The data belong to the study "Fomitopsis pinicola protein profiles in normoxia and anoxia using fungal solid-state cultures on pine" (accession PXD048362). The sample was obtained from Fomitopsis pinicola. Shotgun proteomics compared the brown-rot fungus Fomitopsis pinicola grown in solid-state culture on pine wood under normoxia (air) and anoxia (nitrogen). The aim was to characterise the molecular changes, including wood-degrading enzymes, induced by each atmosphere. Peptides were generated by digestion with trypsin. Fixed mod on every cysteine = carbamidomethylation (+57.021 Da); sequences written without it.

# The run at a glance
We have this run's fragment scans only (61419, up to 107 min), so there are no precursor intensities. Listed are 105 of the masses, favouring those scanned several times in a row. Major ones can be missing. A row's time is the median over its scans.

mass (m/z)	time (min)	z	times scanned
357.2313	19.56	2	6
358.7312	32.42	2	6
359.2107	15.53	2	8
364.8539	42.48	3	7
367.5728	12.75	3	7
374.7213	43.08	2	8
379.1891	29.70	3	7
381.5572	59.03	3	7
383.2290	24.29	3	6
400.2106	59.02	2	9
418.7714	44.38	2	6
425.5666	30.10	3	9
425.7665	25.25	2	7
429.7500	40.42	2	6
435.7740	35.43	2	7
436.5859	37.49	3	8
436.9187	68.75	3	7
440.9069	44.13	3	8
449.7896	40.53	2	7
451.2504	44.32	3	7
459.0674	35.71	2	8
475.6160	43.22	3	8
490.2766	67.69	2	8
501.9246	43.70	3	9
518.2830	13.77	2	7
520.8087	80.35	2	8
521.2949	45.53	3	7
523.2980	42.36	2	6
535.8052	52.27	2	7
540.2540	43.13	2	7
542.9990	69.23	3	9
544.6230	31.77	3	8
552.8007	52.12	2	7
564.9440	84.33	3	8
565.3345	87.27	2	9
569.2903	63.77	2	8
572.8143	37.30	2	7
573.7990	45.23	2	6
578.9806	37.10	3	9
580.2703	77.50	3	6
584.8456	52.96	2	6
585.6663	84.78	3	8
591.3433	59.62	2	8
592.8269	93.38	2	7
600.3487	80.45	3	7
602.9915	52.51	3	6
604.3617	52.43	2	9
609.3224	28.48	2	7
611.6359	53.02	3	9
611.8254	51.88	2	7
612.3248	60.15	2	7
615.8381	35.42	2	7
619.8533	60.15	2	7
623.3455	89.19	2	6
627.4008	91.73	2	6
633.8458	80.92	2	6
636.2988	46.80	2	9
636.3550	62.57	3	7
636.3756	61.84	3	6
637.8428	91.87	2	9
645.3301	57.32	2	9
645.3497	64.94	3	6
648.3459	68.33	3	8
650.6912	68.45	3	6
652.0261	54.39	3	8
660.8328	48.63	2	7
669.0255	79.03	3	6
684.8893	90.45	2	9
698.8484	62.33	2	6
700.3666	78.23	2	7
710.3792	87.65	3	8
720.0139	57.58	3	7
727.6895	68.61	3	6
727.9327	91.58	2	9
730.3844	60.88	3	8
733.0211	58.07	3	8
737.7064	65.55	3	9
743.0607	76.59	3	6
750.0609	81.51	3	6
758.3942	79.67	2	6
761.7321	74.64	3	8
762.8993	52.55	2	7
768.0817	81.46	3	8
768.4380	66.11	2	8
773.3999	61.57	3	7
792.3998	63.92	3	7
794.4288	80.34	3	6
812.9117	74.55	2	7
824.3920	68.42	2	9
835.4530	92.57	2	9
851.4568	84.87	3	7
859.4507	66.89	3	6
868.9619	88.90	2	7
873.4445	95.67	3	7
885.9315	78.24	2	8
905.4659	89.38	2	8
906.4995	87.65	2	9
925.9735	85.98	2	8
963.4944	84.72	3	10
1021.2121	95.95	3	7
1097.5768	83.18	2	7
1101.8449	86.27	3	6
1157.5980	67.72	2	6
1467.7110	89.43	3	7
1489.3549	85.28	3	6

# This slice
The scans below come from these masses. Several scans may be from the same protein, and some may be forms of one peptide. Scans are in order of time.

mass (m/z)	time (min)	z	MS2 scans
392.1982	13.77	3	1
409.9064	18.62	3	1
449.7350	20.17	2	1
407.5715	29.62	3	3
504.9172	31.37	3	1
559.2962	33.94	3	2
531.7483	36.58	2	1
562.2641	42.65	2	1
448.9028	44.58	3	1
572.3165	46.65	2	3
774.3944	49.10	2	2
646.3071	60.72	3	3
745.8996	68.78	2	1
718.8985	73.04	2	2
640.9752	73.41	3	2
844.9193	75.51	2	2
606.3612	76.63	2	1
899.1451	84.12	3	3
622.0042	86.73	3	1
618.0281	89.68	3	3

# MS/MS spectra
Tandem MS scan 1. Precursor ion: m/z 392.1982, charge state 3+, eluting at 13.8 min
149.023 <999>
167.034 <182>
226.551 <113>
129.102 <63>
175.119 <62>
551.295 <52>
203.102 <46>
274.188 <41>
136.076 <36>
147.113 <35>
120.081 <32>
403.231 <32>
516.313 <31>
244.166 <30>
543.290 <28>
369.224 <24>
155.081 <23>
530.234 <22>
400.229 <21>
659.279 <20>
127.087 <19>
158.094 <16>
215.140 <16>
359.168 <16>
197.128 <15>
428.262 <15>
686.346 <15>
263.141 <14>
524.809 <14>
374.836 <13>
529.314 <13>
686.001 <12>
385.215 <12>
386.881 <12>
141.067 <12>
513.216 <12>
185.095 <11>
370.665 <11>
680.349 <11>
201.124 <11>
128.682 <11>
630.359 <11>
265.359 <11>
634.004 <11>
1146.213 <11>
Putative peptide: RSDNGEIEVR
Chance of being right: 90%
From: Eukaryotic translation initiation factor 3 subunit F (FOMPIDRAFT_1151491, S8F2J7, Fomitopsis schrenkii)
Peaks accounted for: {"158.094": "y1-NH3", "175.119": "y1", "274.188": "y2", "359.168": "b3", "403.231": "y3", "516.313": "y4", "530.234": "b5", "659.279": "b6"}

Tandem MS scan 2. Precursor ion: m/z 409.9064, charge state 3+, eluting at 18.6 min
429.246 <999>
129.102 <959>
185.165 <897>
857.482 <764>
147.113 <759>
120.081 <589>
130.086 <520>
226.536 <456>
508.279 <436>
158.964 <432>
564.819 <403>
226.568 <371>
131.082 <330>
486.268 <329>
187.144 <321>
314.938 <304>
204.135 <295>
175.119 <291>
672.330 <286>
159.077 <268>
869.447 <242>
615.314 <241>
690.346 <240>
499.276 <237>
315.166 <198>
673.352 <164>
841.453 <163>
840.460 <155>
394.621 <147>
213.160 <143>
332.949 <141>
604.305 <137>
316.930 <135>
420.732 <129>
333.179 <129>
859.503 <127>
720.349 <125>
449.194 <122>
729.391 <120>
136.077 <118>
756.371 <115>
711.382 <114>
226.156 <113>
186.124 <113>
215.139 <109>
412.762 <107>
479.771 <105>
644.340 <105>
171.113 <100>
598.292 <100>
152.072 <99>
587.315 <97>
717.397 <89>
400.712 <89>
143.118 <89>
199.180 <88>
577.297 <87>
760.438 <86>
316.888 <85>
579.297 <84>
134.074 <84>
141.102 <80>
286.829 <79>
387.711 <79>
Putative peptide: VLGTPSREQIK
Chance of being right: 99%
From: Protein kinase domain-containing protein (FOMPIDRAFT_1125104, S8E7C0, Fomitopsis schrenkii)
Peaks accounted for: {"129.102": "y1-H2O", "130.086": "y1-NH3", "147.113": "y1", "185.165": "a2", "213.160": "b2", "420.732": "b8 2+", "429.246": "y7 2+", "479.771": "y8 2+", "499.276": "y9-H2O 2+", "508.279": "y9 2+", "564.819": "y10 2+", "598.292": "int PSREQ", "711.382": "int PSREQI", "760.438": "y6", "840.460": "b8", "857.482": "y7"}

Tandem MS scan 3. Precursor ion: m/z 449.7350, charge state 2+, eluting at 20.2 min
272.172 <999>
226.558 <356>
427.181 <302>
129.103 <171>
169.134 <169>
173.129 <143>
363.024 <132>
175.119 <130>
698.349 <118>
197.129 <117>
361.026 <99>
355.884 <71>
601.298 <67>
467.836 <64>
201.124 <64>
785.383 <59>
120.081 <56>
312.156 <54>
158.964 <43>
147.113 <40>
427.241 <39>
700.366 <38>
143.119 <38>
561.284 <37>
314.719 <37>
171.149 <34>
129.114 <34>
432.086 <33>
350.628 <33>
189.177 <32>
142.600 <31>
Putative peptide: ISPVDDPR
Chance of being right: 99%
From: Protein kinase domain-containing protein (FOMPIDRAFT_1125104, S8E7C0, Fomitopsis schrenkii)
Peaks accounted for: {"129.114": "Imm-R", "169.134": "int PV-CO", "173.129": "a2", "175.119": "y1", "197.129": "int PV", "201.124": "b2", "272.172": "y2", "312.156": "int PVD", "427.181": "int PVDD", "601.298": "y5", "698.349": "y6", "785.383": "y7"}

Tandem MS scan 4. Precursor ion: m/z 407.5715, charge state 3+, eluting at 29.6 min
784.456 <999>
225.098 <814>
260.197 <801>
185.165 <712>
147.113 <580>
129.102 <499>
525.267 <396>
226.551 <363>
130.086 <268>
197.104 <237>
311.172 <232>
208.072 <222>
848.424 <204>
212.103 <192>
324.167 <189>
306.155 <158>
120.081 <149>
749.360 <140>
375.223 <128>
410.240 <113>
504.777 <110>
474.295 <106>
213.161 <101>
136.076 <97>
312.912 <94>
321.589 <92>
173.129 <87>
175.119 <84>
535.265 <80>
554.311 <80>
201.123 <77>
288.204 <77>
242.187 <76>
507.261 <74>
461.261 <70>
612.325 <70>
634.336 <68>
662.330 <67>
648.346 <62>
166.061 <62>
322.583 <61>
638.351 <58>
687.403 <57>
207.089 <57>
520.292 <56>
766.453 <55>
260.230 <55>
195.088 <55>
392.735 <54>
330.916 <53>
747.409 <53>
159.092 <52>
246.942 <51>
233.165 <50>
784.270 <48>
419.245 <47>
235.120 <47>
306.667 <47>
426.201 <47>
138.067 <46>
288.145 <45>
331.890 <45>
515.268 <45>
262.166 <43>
Putative peptide: LVSHPNVVDLK
Chance of being right: 99%
From: Protein kinase domain-containing protein (FOMPIDRAFT_1125104, S8E7C0, Fomitopsis schrenkii)
Peaks accounted for: {"129.102": "y1-H2O", "130.086": "y1-NH3", "147.113": "y1", "185.165": "a2", "197.104": "int SH-CO", "207.089": "int SH-H2O", "212.103": "int PN", "213.161": "b2", "225.098": "int SH", "235.120": "int HP", "242.187": "y2-H2O", "260.197": "y2", "306.155": "int VSH-H2O", "311.172": "int PNV", "324.167": "int VSH", "375.223": "y3", "392.735": "y7 2+", "410.240": "int PNVV", "419.245": "b4-H2O", "461.261": "y8 2+", "474.295": "y4", "504.777": "y9 2+", "525.267": "int PNVVD", "554.311": "y10 2+", "638.351": "int PNVVDL", "648.346": "b6", "687.403": "y6", "747.409": "b7", "766.453": "y7-H2O", "784.456": "y7"}

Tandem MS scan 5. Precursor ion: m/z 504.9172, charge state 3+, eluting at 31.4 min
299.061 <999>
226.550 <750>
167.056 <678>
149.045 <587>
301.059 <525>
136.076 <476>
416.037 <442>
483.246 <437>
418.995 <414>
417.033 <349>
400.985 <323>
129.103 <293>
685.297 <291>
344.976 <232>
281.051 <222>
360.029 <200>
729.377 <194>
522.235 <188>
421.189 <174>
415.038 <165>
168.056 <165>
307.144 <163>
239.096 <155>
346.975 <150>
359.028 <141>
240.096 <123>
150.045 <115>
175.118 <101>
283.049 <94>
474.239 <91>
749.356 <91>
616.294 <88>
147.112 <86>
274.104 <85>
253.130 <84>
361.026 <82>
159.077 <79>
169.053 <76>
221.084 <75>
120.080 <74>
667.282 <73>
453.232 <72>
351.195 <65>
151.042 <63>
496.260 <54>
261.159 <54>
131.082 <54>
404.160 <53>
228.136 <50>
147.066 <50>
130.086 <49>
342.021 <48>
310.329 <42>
Putative peptide: TGDVKDLVYTNCK
Chance of being right: 99%
From: Protein kinase domain-containing protein (FOMPIDRAFT_1125104, S8E7C0, Fomitopsis schrenkii)
Peaks accounted for: {"129.103": "y1-H2O", "130.086": "y1-NH3", "131.082": "a2", "136.076": "Imm-Y", "147.112": "y1", "159.077": "b2", "274.104": "b3", "307.144": "y2", "404.160": "y3-NH3", "421.189": "y3", "496.260": "b9 2+", "522.235": "y4", "616.294": "b6", "667.282": "y5-H2O", "685.297": "y5", "729.377": "b7"}

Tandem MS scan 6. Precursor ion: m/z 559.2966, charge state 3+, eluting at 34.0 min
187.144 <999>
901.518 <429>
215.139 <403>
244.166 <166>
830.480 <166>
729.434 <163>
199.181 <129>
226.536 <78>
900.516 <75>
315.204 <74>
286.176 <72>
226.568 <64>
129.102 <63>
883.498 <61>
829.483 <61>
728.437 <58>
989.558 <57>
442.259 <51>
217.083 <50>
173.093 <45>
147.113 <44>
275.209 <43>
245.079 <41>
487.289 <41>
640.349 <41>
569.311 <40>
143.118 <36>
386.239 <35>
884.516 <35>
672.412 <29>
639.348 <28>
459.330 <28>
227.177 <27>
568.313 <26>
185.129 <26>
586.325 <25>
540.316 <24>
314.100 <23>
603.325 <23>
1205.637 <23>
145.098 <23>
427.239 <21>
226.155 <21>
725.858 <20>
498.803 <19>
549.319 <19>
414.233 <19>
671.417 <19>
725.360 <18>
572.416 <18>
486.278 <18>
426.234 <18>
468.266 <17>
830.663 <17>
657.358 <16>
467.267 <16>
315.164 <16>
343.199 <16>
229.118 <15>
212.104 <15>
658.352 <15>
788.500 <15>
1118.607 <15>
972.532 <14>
Putative peptide: LLDESESNSEIAIKK
Chance of being right: 90%
From: Protein kinase domain-containing protein (FOMPIDRAFT_1125104, S8E7C0, Fomitopsis schrenkii)
Peaks accounted for: {"129.102": "y1-H2O", "147.113": "y1", "199.181": "a2", "227.177": "b2", "275.209": "y2", "386.239": "y7-NH3 2+", "459.330": "y4", "486.278": "y9-H2O 2+", "572.416": "y5", "603.325": "y11 2+", "725.360": "y13 2+", "725.858": "y13 2+ iso1", "788.500": "y7", "884.516": "y8-H2O", "972.532": "y9-NH3", "989.558": "y9", "1118.607": "y10", "1205.637": "y11"}
Probable co-eluting peptide: TLATGIATAAPK (2+), giving b2 215.139, y2 244.166, b3 286.176, y3 315.204, y5 487.289, y8 728.437, y9 829.483, y10 900.516

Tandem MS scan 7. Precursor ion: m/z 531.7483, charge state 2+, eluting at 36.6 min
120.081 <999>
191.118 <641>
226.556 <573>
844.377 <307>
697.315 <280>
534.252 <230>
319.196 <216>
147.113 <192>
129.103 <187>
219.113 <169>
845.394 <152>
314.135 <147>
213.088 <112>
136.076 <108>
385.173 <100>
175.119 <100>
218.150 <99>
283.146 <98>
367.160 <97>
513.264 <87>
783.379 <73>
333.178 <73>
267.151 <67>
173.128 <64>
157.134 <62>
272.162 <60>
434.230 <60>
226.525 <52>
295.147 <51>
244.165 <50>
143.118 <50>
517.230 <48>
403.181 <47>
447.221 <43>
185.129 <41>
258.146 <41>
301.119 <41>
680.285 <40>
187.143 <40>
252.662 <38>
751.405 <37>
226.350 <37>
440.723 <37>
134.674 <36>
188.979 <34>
Putative peptide: AFFYSNGEK
Chance of being right: 99%
From: Protein kinase domain-containing protein (FOMPIDRAFT_1125104, S8E7C0, Fomitopsis schrenkii)
Peaks accounted for: {"120.081": "Imm-F", "129.103": "y1-H2O", "136.076": "Imm-Y", "147.113": "y1", "191.118": "a2", "219.113": "b2", "258.146": "y2-H2O", "267.151": "int FF-CO", "295.147": "int FF", "333.178": "y3", "447.221": "y4", "517.230": "y5-NH3", "534.252": "y5", "680.285": "y6-NH3", "697.315": "y6", "844.377": "y7"}

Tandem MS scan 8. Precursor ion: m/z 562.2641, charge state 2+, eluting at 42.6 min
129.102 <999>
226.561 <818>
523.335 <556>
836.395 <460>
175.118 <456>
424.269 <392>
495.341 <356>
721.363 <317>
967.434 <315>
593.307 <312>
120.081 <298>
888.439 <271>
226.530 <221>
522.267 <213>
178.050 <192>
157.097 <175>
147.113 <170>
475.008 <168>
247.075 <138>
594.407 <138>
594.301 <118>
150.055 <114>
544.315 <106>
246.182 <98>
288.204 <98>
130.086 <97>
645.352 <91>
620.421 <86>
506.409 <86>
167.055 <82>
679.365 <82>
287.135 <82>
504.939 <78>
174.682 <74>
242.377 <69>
Putative peptide: GVMDQAAFER
Chance of being right: 99%
From: Signal peptidase complex subunit 2 (FOMPIDRAFT_1022959, S8FV46, Fomitopsis schrenkii)
Peaks accounted for: {"120.081": "Imm-F", "129.102": "a2", "157.097": "b2", "175.118": "y1", "247.075": "int MD", "287.135": "y2-NH3", "522.267": "y4", "593.307": "y5", "721.363": "y6", "836.395": "y7", "967.434": "y8"}

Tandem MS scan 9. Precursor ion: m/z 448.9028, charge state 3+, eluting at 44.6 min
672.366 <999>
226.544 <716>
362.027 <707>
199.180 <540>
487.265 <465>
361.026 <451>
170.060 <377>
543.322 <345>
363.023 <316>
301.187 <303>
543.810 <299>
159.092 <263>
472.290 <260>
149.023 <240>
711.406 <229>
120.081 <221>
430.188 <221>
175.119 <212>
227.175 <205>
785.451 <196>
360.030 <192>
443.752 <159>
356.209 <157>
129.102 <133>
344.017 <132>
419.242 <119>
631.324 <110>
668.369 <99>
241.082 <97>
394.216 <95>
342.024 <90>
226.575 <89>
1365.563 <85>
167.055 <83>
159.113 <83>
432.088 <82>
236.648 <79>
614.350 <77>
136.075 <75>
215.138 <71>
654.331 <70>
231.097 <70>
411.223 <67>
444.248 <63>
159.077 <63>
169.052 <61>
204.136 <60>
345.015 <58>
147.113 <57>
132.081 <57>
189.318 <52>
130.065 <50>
Putative peptide: EELSVRPDLMR
Chance of being right: 99%
From: Protein kinase domain-containing protein (FOMPIDRAFT_1125104, S8E7C0, Fomitopsis schrenkii)
Peaks accounted for: {"175.119": "y1", "231.097": "a2", "241.082": "b2-H2O", "394.216": "y6 2+", "419.242": "y3", "443.752": "y7 2+", "487.265": "y8 2+", "543.810": "y9 2+", "631.324": "y5"}

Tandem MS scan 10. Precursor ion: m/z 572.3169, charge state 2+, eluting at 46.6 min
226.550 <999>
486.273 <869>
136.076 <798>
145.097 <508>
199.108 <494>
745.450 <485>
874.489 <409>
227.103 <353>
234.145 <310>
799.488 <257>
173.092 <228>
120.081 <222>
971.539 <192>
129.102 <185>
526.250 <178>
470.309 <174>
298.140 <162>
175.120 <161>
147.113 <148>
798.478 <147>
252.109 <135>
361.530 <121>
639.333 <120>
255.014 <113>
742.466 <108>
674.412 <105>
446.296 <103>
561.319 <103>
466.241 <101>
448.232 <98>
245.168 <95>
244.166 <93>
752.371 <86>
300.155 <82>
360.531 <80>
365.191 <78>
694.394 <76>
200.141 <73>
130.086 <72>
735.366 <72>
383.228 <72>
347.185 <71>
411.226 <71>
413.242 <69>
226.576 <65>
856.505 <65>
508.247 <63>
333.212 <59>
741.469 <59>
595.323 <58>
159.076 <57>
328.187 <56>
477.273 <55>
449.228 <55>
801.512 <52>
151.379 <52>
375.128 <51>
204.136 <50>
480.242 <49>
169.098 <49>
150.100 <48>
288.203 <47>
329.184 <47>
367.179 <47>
Putative peptide: TAPEAIDLVSK
Chance of being right: 99%
From: Protein kinase domain-containing protein (FOMPIDRAFT_1125104, S8E7C0, Fomitopsis schrenkii)
Peaks accounted for: {"129.102": "y1-H2O", "130.086": "y1-NH3", "145.097": "a2", "147.113": "y1", "173.092": "b2", "234.145": "y2", "298.140": "int APE", "300.155": "int AID", "328.187": "int DLV", "333.212": "y3", "411.226": "int PEAI", "413.242": "int AIDL", "446.296": "y4", "477.273": "y9-H2O 2+", "486.273": "y9 2+", "526.250": "int PEAID", "561.319": "y5", "639.333": "int PEAIDL", "674.412": "y6", "745.450": "y7", "874.489": "y8", "971.539": "y9"}
Probable co-eluting peptide: HNITPTSYGGLTPVVR (3+), giving y1 175.120, b2 252.109, b3 365.191, b4 466.241, y4 470.309, y8 798.478

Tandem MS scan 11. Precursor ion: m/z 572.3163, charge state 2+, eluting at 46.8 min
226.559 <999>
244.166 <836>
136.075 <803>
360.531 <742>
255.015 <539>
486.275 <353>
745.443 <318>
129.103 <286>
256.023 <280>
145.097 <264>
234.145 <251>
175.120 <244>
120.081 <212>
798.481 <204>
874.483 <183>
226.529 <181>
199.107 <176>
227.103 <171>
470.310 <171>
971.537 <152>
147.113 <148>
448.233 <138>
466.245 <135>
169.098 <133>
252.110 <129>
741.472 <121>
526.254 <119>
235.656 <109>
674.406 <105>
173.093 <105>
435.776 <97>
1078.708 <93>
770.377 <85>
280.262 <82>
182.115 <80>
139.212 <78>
The same precursor as scan 10 and at about the same time. The peaks in common include scan 10's b2, y1, y2, y6, y7, y8, y9 and y9 2+.
Putative peptide: TAPEAIDLVSK
Chance of being right: 99%
From: Protein kinase domain-containing protein (FOMPIDRAFT_1125104, S8E7C0, Fomitopsis schrenkii)
Peaks accounted for: {"129.103": "y1-H2O", "145.097": "a2", "147.113": "y1", "173.093": "b2", "234.145": "y2", "486.275": "y9 2+", "526.254": "int PEAID", "674.406": "y6", "745.443": "y7", "874.483": "y8", "971.537": "y9"}

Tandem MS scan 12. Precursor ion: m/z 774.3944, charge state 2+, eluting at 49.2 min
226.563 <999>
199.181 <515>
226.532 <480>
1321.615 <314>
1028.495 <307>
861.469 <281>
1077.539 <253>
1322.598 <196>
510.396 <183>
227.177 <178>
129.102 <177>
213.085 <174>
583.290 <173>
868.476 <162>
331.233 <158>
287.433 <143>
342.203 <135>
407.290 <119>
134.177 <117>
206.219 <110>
Compared with scan 6, the neutral mass is about 128.09 Da lighter. The peaks in common include scan 6's b2. Shifted by that mass: that scan's y4 to 331.233 (y3 here), y9 to 861.469 (y8 here), y11 to 1077.539 (y10 here).
Putative peptide: LLDESESNSEIAIK
Chance of being right: 90%
From: Protein kinase domain-containing protein (FOMPIDRAFT_1125104, S8E7C0, Fomitopsis schrenkii)
Peaks accounted for: {"129.102": "y1-H2O", "199.181": "a2", "227.177": "b2", "331.233": "y3", "342.203": "b3", "861.469": "y8", "1077.539": "y10", "1321.615": "y12"}

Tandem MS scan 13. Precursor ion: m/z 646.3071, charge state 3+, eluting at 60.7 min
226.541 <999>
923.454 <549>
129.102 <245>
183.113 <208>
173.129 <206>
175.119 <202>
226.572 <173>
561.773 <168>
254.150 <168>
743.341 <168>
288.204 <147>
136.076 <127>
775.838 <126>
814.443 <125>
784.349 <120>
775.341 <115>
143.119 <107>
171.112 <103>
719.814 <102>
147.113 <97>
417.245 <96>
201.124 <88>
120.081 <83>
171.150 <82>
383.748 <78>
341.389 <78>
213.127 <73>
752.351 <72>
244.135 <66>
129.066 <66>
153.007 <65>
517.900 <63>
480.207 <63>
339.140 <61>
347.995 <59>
Putative peptide: LSAVQAM(ox)CHPFFDELR
Chance of being right: 90%
From: Protein kinase domain-containing protein (FOMPIDRAFT_1125104, S8E7C0, Fomitopsis schrenkii)
Peaks accounted for: {"120.081": "Imm-F", "173.129": "a2", "175.119": "y1", "183.113": "b2-H2O", "201.124": "b2", "254.150": "b3-H2O", "288.204": "y2", "417.245": "y3", "719.814": "y11 2+", "775.341": "y12-NH3 2+", "775.838": "y12-NH3 2+ iso1", "923.454": "y7"}

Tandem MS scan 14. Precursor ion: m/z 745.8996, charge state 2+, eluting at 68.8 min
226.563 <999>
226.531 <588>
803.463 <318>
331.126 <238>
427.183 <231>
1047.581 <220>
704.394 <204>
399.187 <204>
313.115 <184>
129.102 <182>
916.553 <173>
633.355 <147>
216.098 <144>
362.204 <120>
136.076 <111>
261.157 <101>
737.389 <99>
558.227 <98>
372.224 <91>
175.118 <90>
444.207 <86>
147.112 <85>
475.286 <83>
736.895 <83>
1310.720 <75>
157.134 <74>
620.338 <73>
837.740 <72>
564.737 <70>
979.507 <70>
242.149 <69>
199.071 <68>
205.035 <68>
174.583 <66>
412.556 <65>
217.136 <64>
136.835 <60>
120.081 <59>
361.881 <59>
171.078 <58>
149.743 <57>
Putative peptide: QSDIMIVAGTLTNK
Chance of being right: 99%
From: NADH:ubiquinone oxidoreductase-like 20kDa subunit domain-containing protein (FOMPIDRAFT_1021681, S8EIC3, Fomitopsis schrenkii)
Peaks accounted for: {"129.102": "y1-H2O", "147.112": "y1", "199.071": "b2-NH3", "216.098": "b2", "261.157": "y2", "313.115": "b3-H2O", "331.126": "b3", "362.204": "y3", "427.183": "b4-NH3", "444.207": "b4", "475.286": "y4", "558.227": "b5-NH3", "633.355": "y6", "704.394": "y7", "736.895": "precursor-H2O 2+", "737.389": "precursor-NH3 2+", "803.463": "y8", "916.553": "y9", "1047.581": "y10"}

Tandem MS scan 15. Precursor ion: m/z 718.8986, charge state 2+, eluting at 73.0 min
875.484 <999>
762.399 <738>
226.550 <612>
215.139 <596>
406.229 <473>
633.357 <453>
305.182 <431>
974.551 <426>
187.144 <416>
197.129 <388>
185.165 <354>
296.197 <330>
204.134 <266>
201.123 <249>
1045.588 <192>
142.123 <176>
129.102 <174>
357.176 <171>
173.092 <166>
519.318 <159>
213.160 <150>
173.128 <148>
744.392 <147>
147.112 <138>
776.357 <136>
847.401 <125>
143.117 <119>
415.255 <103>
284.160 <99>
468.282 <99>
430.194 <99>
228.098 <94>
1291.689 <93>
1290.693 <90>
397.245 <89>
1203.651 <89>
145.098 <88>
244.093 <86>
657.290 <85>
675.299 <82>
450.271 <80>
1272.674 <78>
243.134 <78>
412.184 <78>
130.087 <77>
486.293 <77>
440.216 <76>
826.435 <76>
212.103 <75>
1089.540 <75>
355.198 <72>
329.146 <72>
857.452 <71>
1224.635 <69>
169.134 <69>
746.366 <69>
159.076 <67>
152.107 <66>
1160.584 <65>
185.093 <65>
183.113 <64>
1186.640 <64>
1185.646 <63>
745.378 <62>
Putative peptide: VIGNGSFGIVFQAK
Chance of being right: 60%
From: Protein kinase domain-containing protein (FOMPIDRAFT_1125104, S8E7C0, Fomitopsis schrenkii), if the peptide is right
Peaks accounted for: {"129.102": "y1-H2O", "130.087": "y1-NH3", "147.112": "y1", "185.165": "a2", "201.123": "y2-NH3", "213.160": "b2", "1224.635": "y12", "1272.674": "b13-H2O", "1290.693": "b13", "1291.689": "b13 iso1"}
Probable co-eluting peptide: LTVTASSTTSGTAVIENLTTGK (3+), giving y2 204.134, b2 215.139, y3 305.182, y4 406.229, b4 415.255, b5 486.293, y5 519.318, y6 633.357, y7 762.399, y8 875.484, y9 974.551, y10 1045.588, y12 1203.651

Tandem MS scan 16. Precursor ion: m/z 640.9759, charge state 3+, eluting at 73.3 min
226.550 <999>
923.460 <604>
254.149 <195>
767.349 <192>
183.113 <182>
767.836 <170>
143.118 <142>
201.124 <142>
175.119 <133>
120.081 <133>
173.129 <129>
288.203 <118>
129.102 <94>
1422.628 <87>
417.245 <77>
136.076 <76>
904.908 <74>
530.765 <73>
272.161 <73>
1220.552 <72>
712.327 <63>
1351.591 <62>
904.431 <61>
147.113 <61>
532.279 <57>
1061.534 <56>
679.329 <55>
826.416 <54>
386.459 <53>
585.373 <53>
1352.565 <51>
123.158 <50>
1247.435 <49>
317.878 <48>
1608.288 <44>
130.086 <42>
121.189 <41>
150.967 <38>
Against scan 13, the neutral mass is about 15.99 Da lighter. Recurring here: scan 13's b2, y1, y2, y3 and y7.
Putative peptide: LSAVQAMCHPFFDELR
Chance of being right: 99%
From: Protein kinase domain-containing protein (FOMPIDRAFT_1125104, S8E7C0, Fomitopsis schrenkii)
Peaks accounted for: {"120.081": "Imm-F", "173.129": "a2", "175.119": "y1", "183.113": "b2-H2O", "201.124": "b2", "254.149": "b3-H2O", "272.161": "b3", "288.203": "y2", "417.245": "y3", "530.765": "y8 2+", "532.279": "y4", "826.416": "y6", "923.460": "y7", "1220.552": "y9", "1351.591": "y10", "1422.628": "y11"}

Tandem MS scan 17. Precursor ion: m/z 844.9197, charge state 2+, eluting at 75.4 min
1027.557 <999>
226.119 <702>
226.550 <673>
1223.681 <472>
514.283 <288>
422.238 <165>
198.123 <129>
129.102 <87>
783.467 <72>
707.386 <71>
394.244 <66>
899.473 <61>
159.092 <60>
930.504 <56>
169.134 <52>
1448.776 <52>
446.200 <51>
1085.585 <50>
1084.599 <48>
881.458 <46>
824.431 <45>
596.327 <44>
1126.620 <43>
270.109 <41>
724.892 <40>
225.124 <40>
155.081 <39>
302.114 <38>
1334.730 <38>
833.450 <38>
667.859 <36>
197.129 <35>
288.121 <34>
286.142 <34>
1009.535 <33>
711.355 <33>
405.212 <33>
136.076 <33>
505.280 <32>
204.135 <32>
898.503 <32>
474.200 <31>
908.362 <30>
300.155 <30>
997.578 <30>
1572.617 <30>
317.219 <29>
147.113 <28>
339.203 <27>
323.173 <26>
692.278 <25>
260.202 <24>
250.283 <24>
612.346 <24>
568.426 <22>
Putative peptide: ADTYGPGKSYNLFAGK
Chance of being right: 90%
From: Cytochrome b5 (DAEQUDRAFT_744063, A0A165S8J0, Daedalea quercina)
Peaks accounted for: {"129.102": "y1-H2O", "136.076": "Imm-Y", "147.113": "y1", "204.135": "y2", "270.109": "b3-H2O", "288.121": "b3", "405.212": "y4-NH3", "422.238": "y4", "505.280": "y9-H2O 2+", "514.283": "y9 2+", "881.458": "y8-H2O", "899.473": "y8", "1009.535": "y9-H2O", "1027.557": "y9", "1084.599": "y10"}

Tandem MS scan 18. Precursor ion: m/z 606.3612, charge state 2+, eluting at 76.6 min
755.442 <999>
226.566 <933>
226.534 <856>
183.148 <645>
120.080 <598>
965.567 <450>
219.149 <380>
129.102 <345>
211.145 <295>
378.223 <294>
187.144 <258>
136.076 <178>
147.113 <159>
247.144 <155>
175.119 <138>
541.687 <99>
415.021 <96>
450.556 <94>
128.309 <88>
Putative peptide: FVPIPLEQLR
Chance of being right: 70%
From: Protein kinase domain-containing protein (FOMPIDRAFT_1125104, S8E7C0, Fomitopsis schrenkii), if the peptide is right
Peaks accounted for: {"120.080": "Imm-F", "175.119": "y1", "183.148": "int PI-CO", "211.145": "int PI", "219.149": "a2", "247.144": "b2", "378.223": "y6 2+", "755.442": "y6", "965.567": "y8"}

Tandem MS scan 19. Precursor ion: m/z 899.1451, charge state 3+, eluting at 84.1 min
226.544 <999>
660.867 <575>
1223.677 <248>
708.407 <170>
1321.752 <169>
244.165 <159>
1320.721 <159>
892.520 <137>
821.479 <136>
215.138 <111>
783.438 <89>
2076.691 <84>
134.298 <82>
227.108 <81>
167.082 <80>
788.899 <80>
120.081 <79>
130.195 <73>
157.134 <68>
Putative peptide: ITLTSTTTPSTPSSPPAYALGLTYVR
Chance of being right: 60%
From: Signal peptidase complex subunit 2 (FOMPIDRAFT_1022959, S8FV46, Fomitopsis schrenkii), if the peptide is right
Peaks accounted for: {"215.138": "b2", "660.867": "y12 2+", "708.407": "y6", "821.479": "y7", "892.520": "y8", "1223.677": "y11", "1320.721": "y12"}

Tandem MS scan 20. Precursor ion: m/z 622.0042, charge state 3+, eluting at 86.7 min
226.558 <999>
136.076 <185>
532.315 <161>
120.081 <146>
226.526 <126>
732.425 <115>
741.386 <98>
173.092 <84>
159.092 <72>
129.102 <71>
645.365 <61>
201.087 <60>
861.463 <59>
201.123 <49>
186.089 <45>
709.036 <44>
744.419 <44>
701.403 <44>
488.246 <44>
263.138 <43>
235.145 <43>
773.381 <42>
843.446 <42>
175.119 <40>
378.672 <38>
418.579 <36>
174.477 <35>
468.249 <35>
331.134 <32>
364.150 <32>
Putative peptide: AEYVLSTLDKVVNWAR
Chance of being right: 80%
From: NADH:ubiquinone oxidoreductase-like 20kDa subunit domain-containing protein (FOMPIDRAFT_1021681, S8EIC3, Fomitopsis schrenkii), if the peptide is right
Peaks accounted for: {"136.076": "Imm-Y", "159.092": "Imm-W", "173.092": "a2", "175.119": "y1", "201.087": "b2", "364.150": "b3", "701.403": "y12 2+", "744.419": "y6"}

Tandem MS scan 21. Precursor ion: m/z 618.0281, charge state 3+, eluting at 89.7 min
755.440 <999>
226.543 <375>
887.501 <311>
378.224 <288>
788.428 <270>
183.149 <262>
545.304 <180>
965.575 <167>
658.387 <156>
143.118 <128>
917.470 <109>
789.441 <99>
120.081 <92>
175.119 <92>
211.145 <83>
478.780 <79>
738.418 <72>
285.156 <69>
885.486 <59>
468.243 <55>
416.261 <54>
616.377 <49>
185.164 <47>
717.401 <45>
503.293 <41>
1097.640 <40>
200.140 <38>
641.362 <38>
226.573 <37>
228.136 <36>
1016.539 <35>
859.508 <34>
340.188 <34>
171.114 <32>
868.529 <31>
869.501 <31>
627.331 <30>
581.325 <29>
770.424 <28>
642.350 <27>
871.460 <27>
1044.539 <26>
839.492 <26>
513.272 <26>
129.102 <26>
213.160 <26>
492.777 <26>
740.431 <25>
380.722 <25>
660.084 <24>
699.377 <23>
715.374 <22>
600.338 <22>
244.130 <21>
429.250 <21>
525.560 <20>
Putative peptide: GINLDKFVPIPLEQLR
Chance of being right: 99%
From: Protein kinase domain-containing protein (FOMPIDRAFT_1125104, S8E7C0, Fomitopsis schrenkii)
Peaks accounted for: {"120.081": "Imm-F", "143.118": "a2", "171.114": "b2", "175.119": "y1", "183.149": "int PI-CO", "200.140": "int IN-CO", "211.145": "int PI", "228.136": "int IN", "244.130": "int DK", "285.156": "b3", "340.188": "int PLE", "378.224": "y6 2+", "416.261": "y3", "468.243": "int PLEQ", "492.777": "b9 2+", "513.272": "b5", "545.304": "y4", "641.362": "b6", "658.387": "y5", "738.418": "y6-NH3", "755.440": "y6", "770.424": "b7-H2O", "788.428": "b7", "839.492": "b15 2+", "859.508": "a8", "868.529": "y7", "869.501": "b8-H2O", "887.501": "b8", "965.575": "y8", "1097.640": "b10"}

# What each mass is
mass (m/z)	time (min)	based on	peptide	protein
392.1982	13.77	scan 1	RSDNGEIEVR	Eukaryotic translation initiation factor 3 subunit F (S8F2J7)
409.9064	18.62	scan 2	VLGTPSREQIK	Protein kinase domain-containing protein (S8E7C0)
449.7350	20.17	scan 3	ISPVDDPR	Protein kinase domain-containing protein (S8E7C0)
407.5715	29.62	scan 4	LVSHPNVVDLK	Protein kinase domain-containing protein (S8E7C0)
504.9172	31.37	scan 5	TGDVKDLVYTNCK	Protein kinase domain-containing protein (S8E7C0)
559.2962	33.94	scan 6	LLDESESNSEIAIKK	Protein kinase domain-containing protein (S8E7C0)
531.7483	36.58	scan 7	AFFYSNGEK	Protein kinase domain-containing protein (S8E7C0)
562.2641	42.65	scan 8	GVMDQAAFER	Signal peptidase complex subunit 2 (S8FV46)
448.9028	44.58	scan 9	EELSVRPDLMR	Protein kinase domain-containing protein (S8E7C0)
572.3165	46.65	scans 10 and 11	TAPEAIDLVSK	Protein kinase domain-containing protein (S8E7C0)
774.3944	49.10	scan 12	LLDESESNSEIAIK	Protein kinase domain-containing protein (S8E7C0)
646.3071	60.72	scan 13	LSAVQAM(ox)CHPFFDELR	Protein kinase domain-containing protein (S8E7C0)
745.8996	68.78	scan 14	QSDIMIVAGTLTNK	NADH:ubiquinone oxidoreductase-like 20kDa subunit domain-containing protein (S8EIC3)
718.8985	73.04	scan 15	VIGNGSFGIVFQAK (uncertain)	Protein kinase domain-containing protein (S8E7C0), if the peptide is right
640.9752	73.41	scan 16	LSAVQAMCHPFFDELR	Protein kinase domain-containing protein (S8E7C0)
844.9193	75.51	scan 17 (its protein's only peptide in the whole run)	ADTYGPGKSYNLFAGK	Cytochrome b5 (A0A165S8J0) (rests on one peptide)
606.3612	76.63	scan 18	FVPIPLEQLR (uncertain)	Protein kinase domain-containing protein (S8E7C0), if the peptide is right
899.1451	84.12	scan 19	ITLTSTTTPSTPSSPPAYALGLTYVR (uncertain)	Signal peptidase complex subunit 2 (S8FV46), if the peptide is right
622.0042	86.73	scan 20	AEYVLSTLDKVVNWAR (uncertain)	NADH:ubiquinone oxidoreductase-like 20kDa subunit domain-containing protein (S8EIC3), if the peptide is right
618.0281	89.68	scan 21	GINLDKFVPIPLEQLR	Protein kinase domain-containing protein (S8E7C0)

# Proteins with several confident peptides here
- Scans 2, 3, 4, 5, 6, 7, 9, 10, 11, 12, 13, 16 and 21: 11 peptides of Protein kinase domain-containing protein (FOMPIDRAFT_1125104, S8E7C0, Fomitopsis schrenkii). These scans cover residues 12-19, 31-43, 58-72, 89-108, 258-268, 295-305, 315-330, 351-361 and 376-391 of its 395 residues. Scans 15 and 18 may belong here too.